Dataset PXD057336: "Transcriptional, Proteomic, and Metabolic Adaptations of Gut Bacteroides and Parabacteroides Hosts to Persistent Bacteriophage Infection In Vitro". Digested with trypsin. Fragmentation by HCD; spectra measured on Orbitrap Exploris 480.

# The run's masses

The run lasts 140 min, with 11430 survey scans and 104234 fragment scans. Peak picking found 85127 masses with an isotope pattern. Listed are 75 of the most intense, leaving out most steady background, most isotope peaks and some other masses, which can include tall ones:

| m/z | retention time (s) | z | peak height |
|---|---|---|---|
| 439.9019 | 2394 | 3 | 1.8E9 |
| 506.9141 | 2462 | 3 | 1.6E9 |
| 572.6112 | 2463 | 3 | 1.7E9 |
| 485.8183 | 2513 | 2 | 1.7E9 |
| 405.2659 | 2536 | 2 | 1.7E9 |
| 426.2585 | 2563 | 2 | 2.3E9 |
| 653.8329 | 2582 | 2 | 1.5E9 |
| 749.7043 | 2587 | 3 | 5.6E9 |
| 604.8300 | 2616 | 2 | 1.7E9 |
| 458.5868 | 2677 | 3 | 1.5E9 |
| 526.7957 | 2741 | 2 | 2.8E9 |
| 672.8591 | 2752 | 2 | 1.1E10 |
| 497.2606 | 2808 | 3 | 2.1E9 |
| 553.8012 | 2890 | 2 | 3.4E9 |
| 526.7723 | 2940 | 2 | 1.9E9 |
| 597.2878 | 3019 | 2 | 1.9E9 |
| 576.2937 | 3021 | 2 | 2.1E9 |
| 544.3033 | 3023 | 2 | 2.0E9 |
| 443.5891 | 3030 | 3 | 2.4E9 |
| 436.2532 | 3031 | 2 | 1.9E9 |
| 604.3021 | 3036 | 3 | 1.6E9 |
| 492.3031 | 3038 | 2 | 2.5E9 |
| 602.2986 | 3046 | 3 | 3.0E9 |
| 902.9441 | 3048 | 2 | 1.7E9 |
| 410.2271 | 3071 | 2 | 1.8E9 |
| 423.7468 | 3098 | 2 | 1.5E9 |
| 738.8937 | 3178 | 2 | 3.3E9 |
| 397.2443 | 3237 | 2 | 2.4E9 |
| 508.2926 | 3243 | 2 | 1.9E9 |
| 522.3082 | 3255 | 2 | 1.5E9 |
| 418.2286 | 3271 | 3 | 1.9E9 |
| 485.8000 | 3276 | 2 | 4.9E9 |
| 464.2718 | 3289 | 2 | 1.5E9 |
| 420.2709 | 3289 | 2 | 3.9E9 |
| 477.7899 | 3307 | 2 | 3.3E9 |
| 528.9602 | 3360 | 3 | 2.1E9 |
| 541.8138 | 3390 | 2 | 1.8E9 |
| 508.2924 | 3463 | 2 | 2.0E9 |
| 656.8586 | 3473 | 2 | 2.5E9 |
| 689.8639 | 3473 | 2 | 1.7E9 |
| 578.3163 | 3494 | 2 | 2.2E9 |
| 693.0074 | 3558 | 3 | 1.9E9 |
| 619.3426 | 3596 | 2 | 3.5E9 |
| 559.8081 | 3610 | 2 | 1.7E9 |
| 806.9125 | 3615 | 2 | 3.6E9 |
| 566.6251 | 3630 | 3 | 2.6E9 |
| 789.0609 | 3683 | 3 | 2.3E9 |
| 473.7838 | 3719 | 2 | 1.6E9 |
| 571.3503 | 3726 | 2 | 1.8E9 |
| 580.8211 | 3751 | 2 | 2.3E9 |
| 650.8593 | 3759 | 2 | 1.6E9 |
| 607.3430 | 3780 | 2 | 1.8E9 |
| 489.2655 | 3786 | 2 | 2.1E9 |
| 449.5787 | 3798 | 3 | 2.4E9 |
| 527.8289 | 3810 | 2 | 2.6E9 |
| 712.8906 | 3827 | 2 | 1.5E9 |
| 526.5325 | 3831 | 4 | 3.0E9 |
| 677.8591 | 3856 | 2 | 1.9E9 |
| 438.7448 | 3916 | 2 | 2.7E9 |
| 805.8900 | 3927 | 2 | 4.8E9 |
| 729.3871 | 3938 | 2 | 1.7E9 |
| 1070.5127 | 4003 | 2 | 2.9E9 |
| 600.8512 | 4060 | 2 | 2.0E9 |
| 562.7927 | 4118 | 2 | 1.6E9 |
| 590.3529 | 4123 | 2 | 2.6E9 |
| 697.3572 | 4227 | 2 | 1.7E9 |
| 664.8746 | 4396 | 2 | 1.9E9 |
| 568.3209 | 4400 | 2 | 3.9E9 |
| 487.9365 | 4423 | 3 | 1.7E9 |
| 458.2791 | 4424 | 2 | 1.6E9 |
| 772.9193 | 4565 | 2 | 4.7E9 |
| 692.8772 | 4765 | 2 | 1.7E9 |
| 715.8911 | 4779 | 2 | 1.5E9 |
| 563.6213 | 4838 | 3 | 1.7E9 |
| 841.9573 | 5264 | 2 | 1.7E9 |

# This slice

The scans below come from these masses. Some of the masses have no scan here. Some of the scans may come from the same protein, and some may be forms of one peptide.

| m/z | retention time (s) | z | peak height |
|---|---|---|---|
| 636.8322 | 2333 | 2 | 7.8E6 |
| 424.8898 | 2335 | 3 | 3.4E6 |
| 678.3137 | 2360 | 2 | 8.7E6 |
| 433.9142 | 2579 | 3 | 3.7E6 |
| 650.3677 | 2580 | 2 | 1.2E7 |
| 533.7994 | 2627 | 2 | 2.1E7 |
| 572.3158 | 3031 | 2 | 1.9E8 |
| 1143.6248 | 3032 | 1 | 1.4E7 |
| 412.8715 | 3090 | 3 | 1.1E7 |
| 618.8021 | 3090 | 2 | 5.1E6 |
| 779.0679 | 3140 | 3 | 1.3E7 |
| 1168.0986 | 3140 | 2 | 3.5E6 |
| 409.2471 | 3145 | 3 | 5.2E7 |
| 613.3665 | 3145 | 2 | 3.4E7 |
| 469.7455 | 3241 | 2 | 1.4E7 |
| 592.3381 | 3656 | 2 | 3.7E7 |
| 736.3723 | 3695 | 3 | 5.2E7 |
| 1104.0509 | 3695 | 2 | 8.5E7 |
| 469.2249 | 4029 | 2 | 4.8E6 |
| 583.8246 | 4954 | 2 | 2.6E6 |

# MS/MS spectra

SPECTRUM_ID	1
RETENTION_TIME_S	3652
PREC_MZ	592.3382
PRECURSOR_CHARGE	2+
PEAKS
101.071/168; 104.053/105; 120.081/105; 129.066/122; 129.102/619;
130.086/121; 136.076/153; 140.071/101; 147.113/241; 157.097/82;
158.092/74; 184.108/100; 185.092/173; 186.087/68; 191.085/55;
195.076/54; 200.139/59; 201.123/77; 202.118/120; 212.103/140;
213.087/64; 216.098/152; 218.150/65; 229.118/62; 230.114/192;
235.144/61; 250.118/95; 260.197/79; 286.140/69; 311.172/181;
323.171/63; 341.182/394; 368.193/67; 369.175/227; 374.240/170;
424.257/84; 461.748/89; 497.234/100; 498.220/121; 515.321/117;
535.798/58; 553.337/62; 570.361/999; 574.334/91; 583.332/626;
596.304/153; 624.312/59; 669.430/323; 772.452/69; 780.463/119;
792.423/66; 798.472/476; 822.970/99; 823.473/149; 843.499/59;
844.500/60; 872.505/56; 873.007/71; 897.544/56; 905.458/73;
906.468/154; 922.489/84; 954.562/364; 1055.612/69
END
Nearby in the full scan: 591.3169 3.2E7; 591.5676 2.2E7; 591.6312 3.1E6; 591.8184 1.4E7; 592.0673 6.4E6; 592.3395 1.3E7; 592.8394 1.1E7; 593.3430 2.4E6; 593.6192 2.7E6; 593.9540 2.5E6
Candidates, best first:
1) QTGVEVPVNLK (99%)
Protein: Porin family protein (DWZ32_01960, A0AB37MHX5, Bacteroides intestinalis)
Matched peaks: 101.071: a1 | 129.102: y1-H2O | 130.086: y1-NH3 | 147.113: y1 | 157.097: internal GV | 201.123: internal VE-CO | 202.118: a2 | 212.103: b2-H2O | 213.087: b2-NH3 | 229.118: internal VE | 230.114: b2 | 260.197: y2 | 286.140: internal GVE | 311.172: internal PVN | 368.193: b4-H2O | 369.175: b4-NH3 | 374.240: y3 | 424.257: internal PVNL | 497.234: b5-H2O | 498.220: b5-NH3 | 553.337: y5-NH3 | 570.361: y5 | 583.332: p-H2O^2+ | 596.304: b6-H2O | 669.430: y6 | 780.463: y7-H2O | 792.423: b8-H2O | 798.472: y7 | 897.544: y8 | 906.468: b9-H2O | 954.562: y9 | 1055.612: y10

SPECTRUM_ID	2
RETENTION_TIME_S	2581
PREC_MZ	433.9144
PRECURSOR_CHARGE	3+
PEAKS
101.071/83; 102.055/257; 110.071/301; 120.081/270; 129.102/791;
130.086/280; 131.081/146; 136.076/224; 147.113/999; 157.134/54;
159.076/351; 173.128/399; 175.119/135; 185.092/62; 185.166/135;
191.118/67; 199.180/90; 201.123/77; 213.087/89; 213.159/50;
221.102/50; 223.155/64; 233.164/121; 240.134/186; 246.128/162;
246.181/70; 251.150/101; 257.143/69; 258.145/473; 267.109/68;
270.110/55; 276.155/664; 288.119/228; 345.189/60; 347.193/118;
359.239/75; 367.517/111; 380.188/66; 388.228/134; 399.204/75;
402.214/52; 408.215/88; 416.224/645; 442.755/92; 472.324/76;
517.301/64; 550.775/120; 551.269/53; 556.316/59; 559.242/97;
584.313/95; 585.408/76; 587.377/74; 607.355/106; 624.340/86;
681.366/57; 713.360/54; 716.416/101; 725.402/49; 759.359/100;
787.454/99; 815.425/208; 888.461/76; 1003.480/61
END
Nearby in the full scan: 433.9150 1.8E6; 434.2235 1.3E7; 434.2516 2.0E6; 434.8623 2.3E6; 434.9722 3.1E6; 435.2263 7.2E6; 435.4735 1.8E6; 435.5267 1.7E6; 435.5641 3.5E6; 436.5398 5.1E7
Candidates, best first:
1) RTSAPAEEIVVK (99%)
Protein: Vitellogenin II (BILFYP9_01217, A0A6N2STM0, Bacteroides intestinalis)
Matched peaks: 102.055: imm E | 129.102: y1-H2O | 130.086: y1-NH3 | 147.113: y1 | 173.128: y3^2+ | 240.134: internal APA | 246.181: y2 | 257.143: b5^2+ | 345.189: b3 | 388.228: a4 | 399.204: b4-NH3 | 416.224: b4 | 442.755: y8^2+ | 556.316: a6 | 584.313: b6 | 587.377: y5 | 713.360: b7 | 716.416: y6 | 787.454: y7

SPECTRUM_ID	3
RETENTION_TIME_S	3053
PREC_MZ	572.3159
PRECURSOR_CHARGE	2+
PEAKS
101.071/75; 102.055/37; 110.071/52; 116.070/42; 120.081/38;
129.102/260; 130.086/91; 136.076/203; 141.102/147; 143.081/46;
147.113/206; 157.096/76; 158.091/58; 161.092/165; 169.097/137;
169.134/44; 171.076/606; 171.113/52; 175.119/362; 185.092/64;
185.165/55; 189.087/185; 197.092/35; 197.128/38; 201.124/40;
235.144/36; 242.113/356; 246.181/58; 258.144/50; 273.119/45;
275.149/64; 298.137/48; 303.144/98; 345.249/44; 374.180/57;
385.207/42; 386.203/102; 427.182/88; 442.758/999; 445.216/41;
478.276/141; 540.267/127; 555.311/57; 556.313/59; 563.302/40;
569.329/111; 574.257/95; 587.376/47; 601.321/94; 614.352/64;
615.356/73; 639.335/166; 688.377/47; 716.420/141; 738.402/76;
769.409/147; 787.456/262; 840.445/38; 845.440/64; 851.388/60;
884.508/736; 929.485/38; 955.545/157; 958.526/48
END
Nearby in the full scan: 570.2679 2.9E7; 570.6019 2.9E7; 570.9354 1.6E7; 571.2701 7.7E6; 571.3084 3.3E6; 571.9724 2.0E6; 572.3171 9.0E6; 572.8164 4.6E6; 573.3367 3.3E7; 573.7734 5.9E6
Compared with scan 2, this peptide measures about 156.10 Da lighter. The peaks in common include scan 2's y1, y2, y5, y6, y7 and y8^2+. Shifted by that mass: scan 2's b3 to 189.087 (b2 here).
Candidates, best first:
1) TSAPAEEIVVK (99%)
Protein: Vitellogenin II (BILFYP9_01217, A0A6N2STM0, Bacteroides intestinalis)
Matched peaks: 102.055: imm E | 129.102: y1-H2O | 130.086: y1-NH3 | 141.102: internal AP-CO | 147.113: y1 | 161.092: a2 | 169.097: internal AP | 171.076: b2-H2O | 189.087: b2 | 242.113: b3-H2O | 246.181: y2 | 298.137: internal PAE | 345.249: y3 | 427.182: internal PAEE | 442.758: y8^2+ | 478.276: y9^2+ | 540.267: internal PAEEI | 587.376: y5 | 639.335: internal PAEEIV | 716.420: y6 | 787.456: y7 | 884.508: y8 | 955.545: y9

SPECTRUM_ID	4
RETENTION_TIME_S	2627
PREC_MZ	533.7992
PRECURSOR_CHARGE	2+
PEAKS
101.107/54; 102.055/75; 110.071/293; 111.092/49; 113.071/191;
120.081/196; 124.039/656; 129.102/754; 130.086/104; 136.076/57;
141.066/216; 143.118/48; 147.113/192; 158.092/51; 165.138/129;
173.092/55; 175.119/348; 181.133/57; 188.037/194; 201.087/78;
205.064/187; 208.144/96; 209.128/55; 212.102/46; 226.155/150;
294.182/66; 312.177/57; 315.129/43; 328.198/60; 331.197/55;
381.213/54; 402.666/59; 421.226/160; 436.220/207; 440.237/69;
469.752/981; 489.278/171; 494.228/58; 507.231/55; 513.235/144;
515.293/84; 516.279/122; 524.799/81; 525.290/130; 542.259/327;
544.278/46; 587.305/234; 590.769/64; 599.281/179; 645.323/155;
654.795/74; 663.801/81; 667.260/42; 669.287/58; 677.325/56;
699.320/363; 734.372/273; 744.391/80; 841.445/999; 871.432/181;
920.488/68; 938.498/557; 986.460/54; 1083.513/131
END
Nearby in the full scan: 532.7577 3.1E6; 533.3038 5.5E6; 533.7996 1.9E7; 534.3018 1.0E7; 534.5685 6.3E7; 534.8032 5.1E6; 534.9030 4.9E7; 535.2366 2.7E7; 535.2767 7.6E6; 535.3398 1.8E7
Candidates, best first:
1) KPPVTYSFK (99%)
Protein: S4 domain protein (HMPREF2531_05439, A0A139KML1, Bacteroides intestinalis)
Matched peaks: 101.107: a1 | 120.081: imm F | 129.102: y1-H2O | 130.086: y1-NH3 | 136.076: imm Y | 147.113: y1 | 208.144: b2-H2O | 209.128: b2-NH3 | 226.155: b2 | 294.182: y2 | 381.213: y3 | 421.226: y7^2+ | 469.752: y8^2+ | 524.799: p-H2O^2+ | 525.290: p-NH3^2+ | 544.278: y4 | 645.323: y5 | 744.391: y6 | 841.445: y7 | 920.488: b8 | 938.498: y8
Further peaks fit a co-eluting peptide: GM[+15.9949]AENPDHFFQHR/3 at m/z 534.57, with 175.119: y1 | 205.064: b2 | 312.177: y2 | 440.237: y3 | 587.305: y4 | 734.372: y5 | 871.432: y6 | 986.460: y7 | 1083.513: y8

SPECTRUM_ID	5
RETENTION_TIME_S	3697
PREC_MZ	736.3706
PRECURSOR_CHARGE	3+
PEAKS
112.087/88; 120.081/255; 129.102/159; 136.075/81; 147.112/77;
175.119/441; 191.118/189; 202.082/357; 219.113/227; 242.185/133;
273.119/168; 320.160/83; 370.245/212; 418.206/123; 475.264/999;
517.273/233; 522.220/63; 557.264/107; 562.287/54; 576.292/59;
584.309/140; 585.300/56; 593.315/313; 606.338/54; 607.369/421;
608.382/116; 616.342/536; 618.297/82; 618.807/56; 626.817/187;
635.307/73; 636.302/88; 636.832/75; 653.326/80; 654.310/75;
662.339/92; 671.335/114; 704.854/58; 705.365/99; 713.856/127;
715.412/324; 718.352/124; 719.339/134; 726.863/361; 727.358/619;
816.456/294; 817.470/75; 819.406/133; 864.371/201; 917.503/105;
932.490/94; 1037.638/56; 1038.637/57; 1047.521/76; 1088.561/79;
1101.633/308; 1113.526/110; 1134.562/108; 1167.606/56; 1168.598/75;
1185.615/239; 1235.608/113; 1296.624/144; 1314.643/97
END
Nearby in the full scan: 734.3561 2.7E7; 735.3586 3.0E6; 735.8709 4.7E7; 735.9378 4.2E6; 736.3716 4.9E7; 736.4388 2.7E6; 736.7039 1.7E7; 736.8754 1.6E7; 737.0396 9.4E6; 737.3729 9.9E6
Candidates, best first:
1) SNAPTTVYTSPGNTTVVVQDR (99%)
Protein: Vitellogenin II (BILFYP9_01217, A0A6N2STM0, Bacteroides intestinalis)
Matched peaks: 112.087: imm R-NH3 | 136.075: imm Y | 175.119: y1 | 202.082: b2 | 273.119: b3 | 418.206: y3 | 517.273: y4 | 562.287: internal PTTVY | 584.309: y11-H2O^2+ | 593.315: y11^2+ | 616.342: y5 | 636.832: y12^2+ | 653.326: b7-H2O | 654.310: b7-NH3 | 671.335: b7 | 715.412: y6 | 816.456: y7 | 917.503: y8 | 1088.561: y10 | 1167.606: y11-H2O | 1168.598: y11-NH3 | 1185.615: y11
Further peaks fit a co-eluting peptide: FATSDLNDLYRR/2 at m/z 735.87, with 219.113: b2 | 320.160: b3 | 522.220: b5 | 607.369: y4 | 635.307: b6 | 864.371: b8 | 1296.624: b11

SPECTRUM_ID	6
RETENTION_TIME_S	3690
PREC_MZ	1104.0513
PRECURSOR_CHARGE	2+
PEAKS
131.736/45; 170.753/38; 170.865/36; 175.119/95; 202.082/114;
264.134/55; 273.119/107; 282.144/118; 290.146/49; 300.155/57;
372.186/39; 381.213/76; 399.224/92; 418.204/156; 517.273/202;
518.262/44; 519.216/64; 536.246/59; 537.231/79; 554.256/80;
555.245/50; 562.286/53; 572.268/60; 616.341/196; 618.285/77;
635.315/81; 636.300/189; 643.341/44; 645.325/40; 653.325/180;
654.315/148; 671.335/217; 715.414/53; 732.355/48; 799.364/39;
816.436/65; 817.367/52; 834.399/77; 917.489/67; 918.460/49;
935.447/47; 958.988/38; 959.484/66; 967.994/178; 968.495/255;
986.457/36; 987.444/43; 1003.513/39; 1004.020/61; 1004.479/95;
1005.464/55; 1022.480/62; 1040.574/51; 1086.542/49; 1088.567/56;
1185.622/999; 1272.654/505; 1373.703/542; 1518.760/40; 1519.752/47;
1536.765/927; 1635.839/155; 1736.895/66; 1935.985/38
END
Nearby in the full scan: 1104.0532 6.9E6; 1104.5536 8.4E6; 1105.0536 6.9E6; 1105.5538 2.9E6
The same neutral mass as scan 5, in a different charge state and at about the same time. Recurring here: that scan's b7, y1, y3, y4, y5, y6, y10 and y11.
Candidates, best first:
1) SNAPTTVYTSPGNTTVVVQDR (99%)
Protein: Vitellogenin II (BILFYP9_01217, A0A6N2STM0, Bacteroides intestinalis)
Matched peaks: 175.119: y1 | 202.082: b2 | 273.119: b3 | 282.144: internal PTT-H2O | 290.146: y2 | 300.155: internal PTT | 399.224: internal PTTV | 418.204: y3 | 517.273: y4 | 554.256: b6-H2O | 555.245: b6-NH3 | 562.286: internal PTTVY | 572.268: b6 | 616.341: y5 | 643.341: a7 | 653.325: b7-H2O | 654.315: b7-NH3 | 671.335: b7 | 715.414: y6 | 817.367: b8-NH3 | 834.399: b8 | 935.447: b9 | 958.988: y18-H2O^2+ | 959.484: y18-NH3^2+ | 967.994: y18^2+ | 968.495: y18^2+ M+1 | 1003.513: y19^2+ | 1004.020: y19^2+ M+1 | 1022.480: b10 | 1088.567: y10 | 1185.622: y11 | 1272.654: y12 | 1373.703: y13 | 1518.760: y14-H2O | 1519.752: y14-NH3 | 1536.765: y14 | 1635.839: y15 | 1736.895: y16

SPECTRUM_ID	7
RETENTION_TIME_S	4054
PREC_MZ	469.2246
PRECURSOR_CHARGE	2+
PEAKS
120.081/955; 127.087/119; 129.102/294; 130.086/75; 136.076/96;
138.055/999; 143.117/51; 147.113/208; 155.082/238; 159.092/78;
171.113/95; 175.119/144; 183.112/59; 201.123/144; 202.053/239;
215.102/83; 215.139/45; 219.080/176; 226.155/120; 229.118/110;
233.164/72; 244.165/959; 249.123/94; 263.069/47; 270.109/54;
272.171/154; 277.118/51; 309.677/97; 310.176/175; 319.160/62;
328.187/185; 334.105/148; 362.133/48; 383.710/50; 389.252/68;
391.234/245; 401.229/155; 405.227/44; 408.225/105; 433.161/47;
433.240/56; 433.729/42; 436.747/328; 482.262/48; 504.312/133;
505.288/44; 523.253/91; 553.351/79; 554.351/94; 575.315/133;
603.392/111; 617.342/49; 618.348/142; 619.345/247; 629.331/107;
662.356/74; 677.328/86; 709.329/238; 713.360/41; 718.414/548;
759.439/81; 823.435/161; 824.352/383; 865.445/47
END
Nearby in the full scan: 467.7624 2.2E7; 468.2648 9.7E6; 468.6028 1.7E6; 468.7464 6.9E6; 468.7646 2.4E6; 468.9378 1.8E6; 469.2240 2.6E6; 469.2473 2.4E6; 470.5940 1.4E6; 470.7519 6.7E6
Candidates, best first:
1) IDWDGGFK (99%)
Protein: Porin family protein (DWZ32_01960, A0AB37MHX5, Bacteroides intestinalis)
Matched peaks: 120.081: imm F | 129.102: y1-H2O | 130.086: y1-NH3 | 147.113: y1 | 159.092: imm W | 201.123: a2 | 229.118: b2 | 408.225: y4 | 523.253: y5 | 709.329: y6 | 824.352: y7
Further peaks fit a co-eluting peptide: AM[+15.9949]DVLFPK/2 at m/z 468.75, with 219.080: b2 | 244.165: y2 | 334.105: b3 | 391.234: y3 | 718.414: y6 | 865.445: y7

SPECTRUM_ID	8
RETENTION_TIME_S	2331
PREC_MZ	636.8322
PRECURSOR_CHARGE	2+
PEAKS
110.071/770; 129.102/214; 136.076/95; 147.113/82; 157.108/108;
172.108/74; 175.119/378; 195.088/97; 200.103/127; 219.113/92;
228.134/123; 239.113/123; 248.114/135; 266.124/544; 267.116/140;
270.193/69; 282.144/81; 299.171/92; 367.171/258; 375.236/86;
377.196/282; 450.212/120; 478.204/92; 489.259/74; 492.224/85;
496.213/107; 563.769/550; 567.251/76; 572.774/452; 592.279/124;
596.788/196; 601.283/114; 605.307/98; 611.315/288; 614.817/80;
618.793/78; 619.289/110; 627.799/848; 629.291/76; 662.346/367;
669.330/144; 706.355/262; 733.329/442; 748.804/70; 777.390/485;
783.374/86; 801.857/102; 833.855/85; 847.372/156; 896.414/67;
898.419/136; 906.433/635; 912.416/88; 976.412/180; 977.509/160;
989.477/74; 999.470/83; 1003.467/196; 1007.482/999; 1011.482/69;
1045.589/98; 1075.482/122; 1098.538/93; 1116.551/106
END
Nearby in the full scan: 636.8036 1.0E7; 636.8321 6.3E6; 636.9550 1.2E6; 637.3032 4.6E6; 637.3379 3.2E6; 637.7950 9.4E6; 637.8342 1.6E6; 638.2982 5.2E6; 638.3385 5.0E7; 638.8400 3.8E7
Candidates, best first:
1) RLPEDASETVR (99%)
Protein: Alanine--tRNA ligase (alaS_1, A0A6N2UP18, Bacteroides intestinalis)
Matched peaks: 157.108: y1-H2O | 175.119: y1 | 270.193: b2 | 375.236: y3 | 611.315: b5 | 662.346: y6 | 898.419: b8 | 999.470: b9 | 1003.467: y9 | 1098.538: b10 | 1116.551: y10
Further peaks fit a co-eluting peptide: QAVENPADGAM[+15.9949]R/2 at m/z 637.79, with 200.103: b2 | 299.171: b3 | 450.212: y4 | 733.329: y7 | 847.372: y8 | 976.412: y9 | 1075.482: y10

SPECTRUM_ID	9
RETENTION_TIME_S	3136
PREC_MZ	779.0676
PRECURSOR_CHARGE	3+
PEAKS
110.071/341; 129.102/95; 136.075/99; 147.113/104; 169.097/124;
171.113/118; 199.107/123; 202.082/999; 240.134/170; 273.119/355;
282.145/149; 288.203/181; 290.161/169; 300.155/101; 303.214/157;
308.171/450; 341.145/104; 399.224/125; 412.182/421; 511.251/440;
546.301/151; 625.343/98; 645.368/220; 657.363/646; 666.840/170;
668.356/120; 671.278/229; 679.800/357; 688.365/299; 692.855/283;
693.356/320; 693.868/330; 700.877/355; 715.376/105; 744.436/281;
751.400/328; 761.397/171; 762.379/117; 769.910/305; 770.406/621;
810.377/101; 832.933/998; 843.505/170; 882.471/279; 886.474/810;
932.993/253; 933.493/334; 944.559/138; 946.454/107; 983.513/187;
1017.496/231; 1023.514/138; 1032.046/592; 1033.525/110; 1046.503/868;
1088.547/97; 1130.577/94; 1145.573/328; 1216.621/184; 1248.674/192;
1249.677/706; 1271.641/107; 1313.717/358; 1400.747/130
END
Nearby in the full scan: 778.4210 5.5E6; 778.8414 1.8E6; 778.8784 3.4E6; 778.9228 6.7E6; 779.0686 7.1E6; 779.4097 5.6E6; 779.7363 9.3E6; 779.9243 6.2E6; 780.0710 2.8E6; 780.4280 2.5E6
Relative to scan 5, this peptide measures about 128.09 Da heavier. The peaks in common include scan 5's b2 and b3. Shifted by that mass: scan 5's y1 to 303.214 (y2 here), y3 to 546.301 (y4 here), y4 to 645.368 (y5 here), y5 to 744.436 (y6 here), y6 to 843.505 (y7 here).
Candidates, best first:
1) SNAPTTVYTSPGNTTVVVQDRK (99%)
Protein: Vitellogenin II (BILFYP9_01217, A0A6N2STM0, Bacteroides intestinalis)
Matched peaks: 129.102: y1-H2O | 136.075: imm Y | 147.113: y1 | 202.082: b2 | 273.119: b3 | 282.145: internal PTT-H2O | 300.155: internal PTT | 303.214: y2 | 399.224: internal PTTV | 546.301: y4 | 645.368: y5 | 657.363: y12^2+ | 688.365: y19^3+ | 700.877: y13^2+ | 744.436: y6 | 751.400: y14^2+ | 832.933: y15^2+ | 843.505: y7 | 882.471: y16^2+ | 932.993: y17^2+ | 933.493: y17^2+ M+1 | 944.559: y8 | 983.513: y18^2+ | 1032.046: y19^2+ | 1313.717: y12 | 1400.747: y13

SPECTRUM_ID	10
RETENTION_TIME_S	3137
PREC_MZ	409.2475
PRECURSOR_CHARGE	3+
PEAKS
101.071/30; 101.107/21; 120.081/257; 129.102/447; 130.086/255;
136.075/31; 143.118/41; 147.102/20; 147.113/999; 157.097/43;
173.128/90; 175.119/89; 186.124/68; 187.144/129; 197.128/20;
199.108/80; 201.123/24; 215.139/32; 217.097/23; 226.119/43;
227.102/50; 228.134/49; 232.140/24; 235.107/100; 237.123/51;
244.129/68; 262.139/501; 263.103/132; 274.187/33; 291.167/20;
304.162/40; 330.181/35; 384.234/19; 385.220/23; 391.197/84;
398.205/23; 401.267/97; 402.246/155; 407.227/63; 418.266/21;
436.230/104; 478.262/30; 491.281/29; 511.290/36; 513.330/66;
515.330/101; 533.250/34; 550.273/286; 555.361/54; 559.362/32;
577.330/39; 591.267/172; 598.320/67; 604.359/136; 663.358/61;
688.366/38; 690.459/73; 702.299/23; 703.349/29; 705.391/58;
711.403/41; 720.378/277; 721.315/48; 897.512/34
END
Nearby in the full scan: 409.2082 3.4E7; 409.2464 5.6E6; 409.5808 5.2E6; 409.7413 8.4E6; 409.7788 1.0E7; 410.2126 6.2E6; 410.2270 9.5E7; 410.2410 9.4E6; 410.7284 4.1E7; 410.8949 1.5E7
Candidates, best first:
1) TVKPGDIIQVR (90%)
Protein: S4 domain protein (HMPREF2531_05439, A0A139KML1, Bacteroides intestinalis)
Matched peaks: 101.071: imm Q | 101.107: imm K | 173.128: a2 | 175.119: y1 | 201.123: b2 | 274.187: y2 | 384.234: y3-H2O | 385.220: y3-NH3 | 402.246: y3 | 515.330: y4 | 598.320: b6 | 711.403: b7 | 897.512: y8
Further peaks fit a co-eluting peptide: VGINGFGR/2 at m/z 410.23, with 157.097: b2 | 232.140: y2 | 436.230: y4 | 550.273: y5 | 663.358: y6 | 720.378: y7

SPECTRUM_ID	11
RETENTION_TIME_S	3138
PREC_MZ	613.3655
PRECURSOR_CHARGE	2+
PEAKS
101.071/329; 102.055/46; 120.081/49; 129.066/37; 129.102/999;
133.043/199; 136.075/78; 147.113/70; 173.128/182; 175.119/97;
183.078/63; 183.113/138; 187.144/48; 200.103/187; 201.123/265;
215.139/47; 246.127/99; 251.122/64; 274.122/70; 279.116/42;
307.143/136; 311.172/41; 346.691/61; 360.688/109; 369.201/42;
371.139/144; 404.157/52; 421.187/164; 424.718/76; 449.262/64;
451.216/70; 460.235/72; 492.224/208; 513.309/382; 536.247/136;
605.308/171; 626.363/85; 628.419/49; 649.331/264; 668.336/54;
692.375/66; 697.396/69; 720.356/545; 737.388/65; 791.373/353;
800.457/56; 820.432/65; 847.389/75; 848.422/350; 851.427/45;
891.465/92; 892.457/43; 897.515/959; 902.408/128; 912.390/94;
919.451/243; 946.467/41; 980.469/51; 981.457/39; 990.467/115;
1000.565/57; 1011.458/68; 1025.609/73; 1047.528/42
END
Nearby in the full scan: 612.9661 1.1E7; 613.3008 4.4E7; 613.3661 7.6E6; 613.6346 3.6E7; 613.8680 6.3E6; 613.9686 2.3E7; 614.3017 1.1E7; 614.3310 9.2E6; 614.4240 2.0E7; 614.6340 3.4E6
The same neutral mass as scan 10, at another charge and at about the same time. Recurring here: that scan's b2, y1 and y8.
Candidates, best first:
1) TVKPGDIIQVR (99%)
Protein: S4 domain protein (HMPREF2531_05439, A0A139KML1, Bacteroides intestinalis)
Matched peaks: 101.071: imm Q | 173.128: a2 | 175.119: y1 | 183.113: b2-H2O | 201.123: b2 | 449.262: y8^2+ | 513.309: y9^2+ | 628.419: y5 | 800.457: y7 | 897.515: y8 | 1025.609: y9
Further peaks fit a co-eluting peptide: YRSELAQAQADLANC[+57.0215]K/3 at m/z 613.30, with 147.113: y1 | 307.143: y2 | 421.187: y3 | 492.224: y4 | 536.247: b4 | 605.308: y5 | 649.331: b5 | 791.373: y7 | 848.422: b7 | 990.467: y9 | 1047.528: b9

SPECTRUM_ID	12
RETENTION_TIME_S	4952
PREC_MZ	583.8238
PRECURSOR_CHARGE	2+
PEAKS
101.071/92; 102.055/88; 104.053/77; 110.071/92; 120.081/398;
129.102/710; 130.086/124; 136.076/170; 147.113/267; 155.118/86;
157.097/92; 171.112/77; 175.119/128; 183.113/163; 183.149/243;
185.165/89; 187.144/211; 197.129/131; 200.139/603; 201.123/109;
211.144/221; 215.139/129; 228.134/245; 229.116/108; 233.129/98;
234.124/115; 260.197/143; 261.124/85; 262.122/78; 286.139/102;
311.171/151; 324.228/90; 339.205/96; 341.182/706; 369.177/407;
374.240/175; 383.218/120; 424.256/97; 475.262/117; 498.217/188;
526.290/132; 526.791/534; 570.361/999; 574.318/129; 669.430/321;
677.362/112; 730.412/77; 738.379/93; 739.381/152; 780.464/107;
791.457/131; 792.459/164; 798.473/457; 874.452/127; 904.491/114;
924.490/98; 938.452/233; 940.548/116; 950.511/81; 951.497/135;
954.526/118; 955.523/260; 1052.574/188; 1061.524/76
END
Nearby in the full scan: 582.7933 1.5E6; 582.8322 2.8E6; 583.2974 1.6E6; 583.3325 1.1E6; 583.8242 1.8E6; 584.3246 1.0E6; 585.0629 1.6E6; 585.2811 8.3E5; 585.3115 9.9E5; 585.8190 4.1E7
Relative to scan 1, the neutral mass is about 17.03 Da lighter. Recurring here: that scan's y1, y2, y3, y5, y6 and y7.
Candidates, best first:
1) [-17.0265]-QTGVEVPVNLK (99%)
Protein: Porin family protein (DWZ32_01960, A0AB37MHX5, Bacteroides intestinalis)
Matched peaks: 101.071: imm Q | 102.055: imm E | 129.102: y1-H2O | 130.086: y1-NH3 | 147.113: y1 | 260.197: y2 | 286.139: internal GVE | 311.171: internal PVN | 341.182: a4 | 369.177: b4 | 374.240: y3 | 424.256: internal PVNL | 498.217: b5 | 570.361: y5 | 669.430: y6 | 780.464: y7-H2O | 798.473: y7

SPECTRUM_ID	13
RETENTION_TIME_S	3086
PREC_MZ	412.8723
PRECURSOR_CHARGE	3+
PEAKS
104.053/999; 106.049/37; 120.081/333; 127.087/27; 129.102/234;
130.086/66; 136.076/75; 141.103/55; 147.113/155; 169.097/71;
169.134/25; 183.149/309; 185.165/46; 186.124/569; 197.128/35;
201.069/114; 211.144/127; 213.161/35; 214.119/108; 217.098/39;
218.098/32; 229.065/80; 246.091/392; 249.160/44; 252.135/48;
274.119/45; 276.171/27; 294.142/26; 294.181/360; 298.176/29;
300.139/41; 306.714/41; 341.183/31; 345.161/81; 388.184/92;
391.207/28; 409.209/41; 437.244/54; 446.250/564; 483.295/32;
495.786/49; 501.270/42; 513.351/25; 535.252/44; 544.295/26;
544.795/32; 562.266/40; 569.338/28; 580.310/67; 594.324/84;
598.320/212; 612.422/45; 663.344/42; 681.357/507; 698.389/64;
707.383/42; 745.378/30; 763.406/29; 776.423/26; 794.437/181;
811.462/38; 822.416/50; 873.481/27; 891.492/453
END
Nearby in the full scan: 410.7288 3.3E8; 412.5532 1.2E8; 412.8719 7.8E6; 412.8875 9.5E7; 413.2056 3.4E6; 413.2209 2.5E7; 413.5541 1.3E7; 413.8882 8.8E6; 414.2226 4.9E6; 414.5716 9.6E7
Compared with scan 7, this peptide measures about 299.16 Da heavier. Recurring here: that scan's y1. Shifted by that mass: that scan's y4 to 707.383 (y7 here), y5 to 822.416 (y8 here).
Candidates, best first:
1) IDWDGGFKGNK (90%)
Protein: Porin family protein (DWZ32_01960, A0AB37MHX5, Bacteroides intestinalis)
Matched peaks: 120.081: imm F | 129.102: y1-H2O | 130.086: y1-NH3 | 147.113: y1 | 562.266: y10^2+ | 707.383: y7 | 822.416: y8
Further peaks fit a co-eluting peptide: MNVPISGKDFK/3 at m/z 412.55, with 246.091: b2 | 294.181: y2 | 345.161: b3 | 409.209: y3 | 594.324: y5 | 681.357: y6 | 794.437: y7 | 891.492: y8

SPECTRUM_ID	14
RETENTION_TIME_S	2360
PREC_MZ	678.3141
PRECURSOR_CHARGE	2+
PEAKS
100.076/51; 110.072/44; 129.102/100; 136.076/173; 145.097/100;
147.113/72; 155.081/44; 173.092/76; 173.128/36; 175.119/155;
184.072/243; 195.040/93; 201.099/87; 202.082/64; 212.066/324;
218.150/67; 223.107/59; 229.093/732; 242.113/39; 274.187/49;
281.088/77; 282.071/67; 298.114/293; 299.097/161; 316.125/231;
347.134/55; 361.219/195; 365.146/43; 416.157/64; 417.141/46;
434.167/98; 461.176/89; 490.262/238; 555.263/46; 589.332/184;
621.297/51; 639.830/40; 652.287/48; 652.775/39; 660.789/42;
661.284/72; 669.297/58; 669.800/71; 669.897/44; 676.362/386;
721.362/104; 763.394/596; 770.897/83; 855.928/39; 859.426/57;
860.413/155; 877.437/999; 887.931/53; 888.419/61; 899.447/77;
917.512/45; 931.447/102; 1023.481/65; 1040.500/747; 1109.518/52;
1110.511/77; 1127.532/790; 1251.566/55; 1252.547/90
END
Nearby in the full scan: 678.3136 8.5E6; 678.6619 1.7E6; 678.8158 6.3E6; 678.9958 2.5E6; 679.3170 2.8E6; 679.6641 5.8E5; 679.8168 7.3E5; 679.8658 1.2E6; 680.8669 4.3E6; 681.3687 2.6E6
Candidates, best first:
1) NNSYNSSVESVR (99%)
Protein: Vitellogenin II (BILFYP9_01217, A0A6N2STM0, Bacteroides intestinalis)
Matched peaks: 136.076: imm Y | 175.119: y1 | 184.072: internal NS-H2O | 201.099: a2 | 202.082: internal NS | 212.066: b2-NH3 | 229.093: b2 | 274.187: y2 | 298.114: b3-H2O | 299.097: b3-NH3 | 316.125: b3 | 347.134: internal NSY-H2O | 361.219: y3 | 365.146: internal NSY | 461.176: b4-H2O | 490.262: y4 | 555.263: y10-H2O^2+ | 589.332: y5 | 621.297: y11^2+ | 669.800: p-NH3^2+ | 676.362: y6 | 763.394: y7 | 859.426: y8-H2O | 860.413: y8-NH3 | 877.437: y8 | 1023.481: y9-NH3 | 1040.500: y9 | 1109.518: y10-H2O | 1110.511: y10-NH3 | 1127.532: y10

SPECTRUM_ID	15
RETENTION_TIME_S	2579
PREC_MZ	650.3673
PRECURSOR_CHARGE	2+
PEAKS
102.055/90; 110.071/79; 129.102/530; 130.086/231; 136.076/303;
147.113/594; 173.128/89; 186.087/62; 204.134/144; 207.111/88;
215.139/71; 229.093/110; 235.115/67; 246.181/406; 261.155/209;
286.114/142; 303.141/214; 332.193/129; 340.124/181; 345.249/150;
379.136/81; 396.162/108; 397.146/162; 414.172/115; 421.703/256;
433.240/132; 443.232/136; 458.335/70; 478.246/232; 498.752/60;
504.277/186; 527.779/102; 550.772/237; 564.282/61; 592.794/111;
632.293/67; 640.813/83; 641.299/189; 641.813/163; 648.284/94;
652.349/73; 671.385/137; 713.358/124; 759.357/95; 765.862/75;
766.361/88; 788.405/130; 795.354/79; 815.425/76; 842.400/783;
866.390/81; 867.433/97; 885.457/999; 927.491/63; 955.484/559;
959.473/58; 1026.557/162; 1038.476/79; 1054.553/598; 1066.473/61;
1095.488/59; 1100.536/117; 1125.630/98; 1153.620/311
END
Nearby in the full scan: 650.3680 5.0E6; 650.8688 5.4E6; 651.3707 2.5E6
Same neutral mass as scan 2, in a different charge state and at about the same time. Recurring here: scan 2's b7, y1 and y2.
Candidates, best first:
1) RTSAPAEEIVVK (90%)
Protein: Vitellogenin II (BILFYP9_01217, A0A6N2STM0, Bacteroides intestinalis)
Matched peaks: 102.055: imm E | 129.102: y1-H2O | 130.086: y1-NH3 | 147.113: y1 | 246.181: y2 | 345.249: y3 | 421.703: b8^2+ | 458.335: y4 | 478.246: b9^2+ | 527.779: b10^2+ | 713.358: b7 | 842.400: b8 | 927.491: a9 | 955.484: b9 | 1026.557: a10 | 1054.553: b10 | 1125.630: a11 | 1153.620: b11

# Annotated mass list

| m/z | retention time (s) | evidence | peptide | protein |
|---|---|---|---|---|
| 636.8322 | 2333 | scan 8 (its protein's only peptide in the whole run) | RLPEDASETVR | Alanine--tRNA ligase (A0A6N2UP18) (rests on one peptide) |
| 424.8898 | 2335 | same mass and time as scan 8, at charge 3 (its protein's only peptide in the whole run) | RLPEDASETVR | Alanine--tRNA ligase (A0A6N2UP18) (rests on one peptide) |
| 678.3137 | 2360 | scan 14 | NNSYNSSVESVR | Vitellogenin II (A0A6N2STM0) |
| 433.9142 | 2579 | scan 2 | RTSAPAEEIVVK | Vitellogenin II (A0A6N2STM0) |
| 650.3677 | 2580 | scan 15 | RTSAPAEEIVVK | Vitellogenin II (A0A6N2STM0) |
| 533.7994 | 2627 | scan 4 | KPPVTYSFK | S4 domain protein (A0A139KML1) |
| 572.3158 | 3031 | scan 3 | TSAPAEEIVVK | Vitellogenin II (A0A6N2STM0) |
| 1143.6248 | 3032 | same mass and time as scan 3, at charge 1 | TSAPAEEIVVK | Vitellogenin II (A0A6N2STM0) |
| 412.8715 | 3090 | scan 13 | IDWDGGFKGNK | Porin family protein (A0AB37MHX5) |
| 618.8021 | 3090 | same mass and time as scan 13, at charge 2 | IDWDGGFKGNK | Porin family protein (A0AB37MHX5) |
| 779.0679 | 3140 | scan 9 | SNAPTTVYTSPGNTTVVVQDRK | Vitellogenin II (A0A6N2STM0) |
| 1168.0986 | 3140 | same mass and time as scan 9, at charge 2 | SNAPTTVYTSPGNTTVVVQDRK | Vitellogenin II (A0A6N2STM0) |
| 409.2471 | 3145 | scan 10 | TVKPGDIIQVR | S4 domain protein (A0A139KML1) |
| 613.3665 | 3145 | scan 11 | TVKPGDIIQVR | S4 domain protein (A0A139KML1) |
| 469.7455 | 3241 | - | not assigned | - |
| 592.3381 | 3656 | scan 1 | QTGVEVPVNLK | Porin family protein (A0AB37MHX5) |
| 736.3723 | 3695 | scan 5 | SNAPTTVYTSPGNTTVVVQDR | Vitellogenin II (A0A6N2STM0) |
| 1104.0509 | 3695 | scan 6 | SNAPTTVYTSPGNTTVVVQDR | Vitellogenin II (A0A6N2STM0) |
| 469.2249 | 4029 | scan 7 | IDWDGGFK | Porin family protein (A0AB37MHX5) |
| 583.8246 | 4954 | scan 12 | [-17.0265]-QTGVEVPVNLK | Porin family protein (A0AB37MHX5) |

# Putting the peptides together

- Scans 1, 7, 12 and 13: 3 peptides of Porin family protein (DWZ32_01960, A0AB37MHX5, Bacteroides intestinalis). These scans cover residues 39-49 and 88-98 of its 186 residues.
- Scans 2, 3, 5, 6, 9, 14 and 15: 5 peptides of Vitellogenin II (BILFYP9_01217, A0A6N2STM0, Bacteroides intestinalis). These scans cover residues 44-77 and 360-371 of its 472 residues.
- Scans 4, 10 and 11: 2 peptides of S4 domain protein (HMPREF2531_05439, A0A139KML1, Bacteroides intestinalis). These scans cover residues 43-62 of its 139 residues.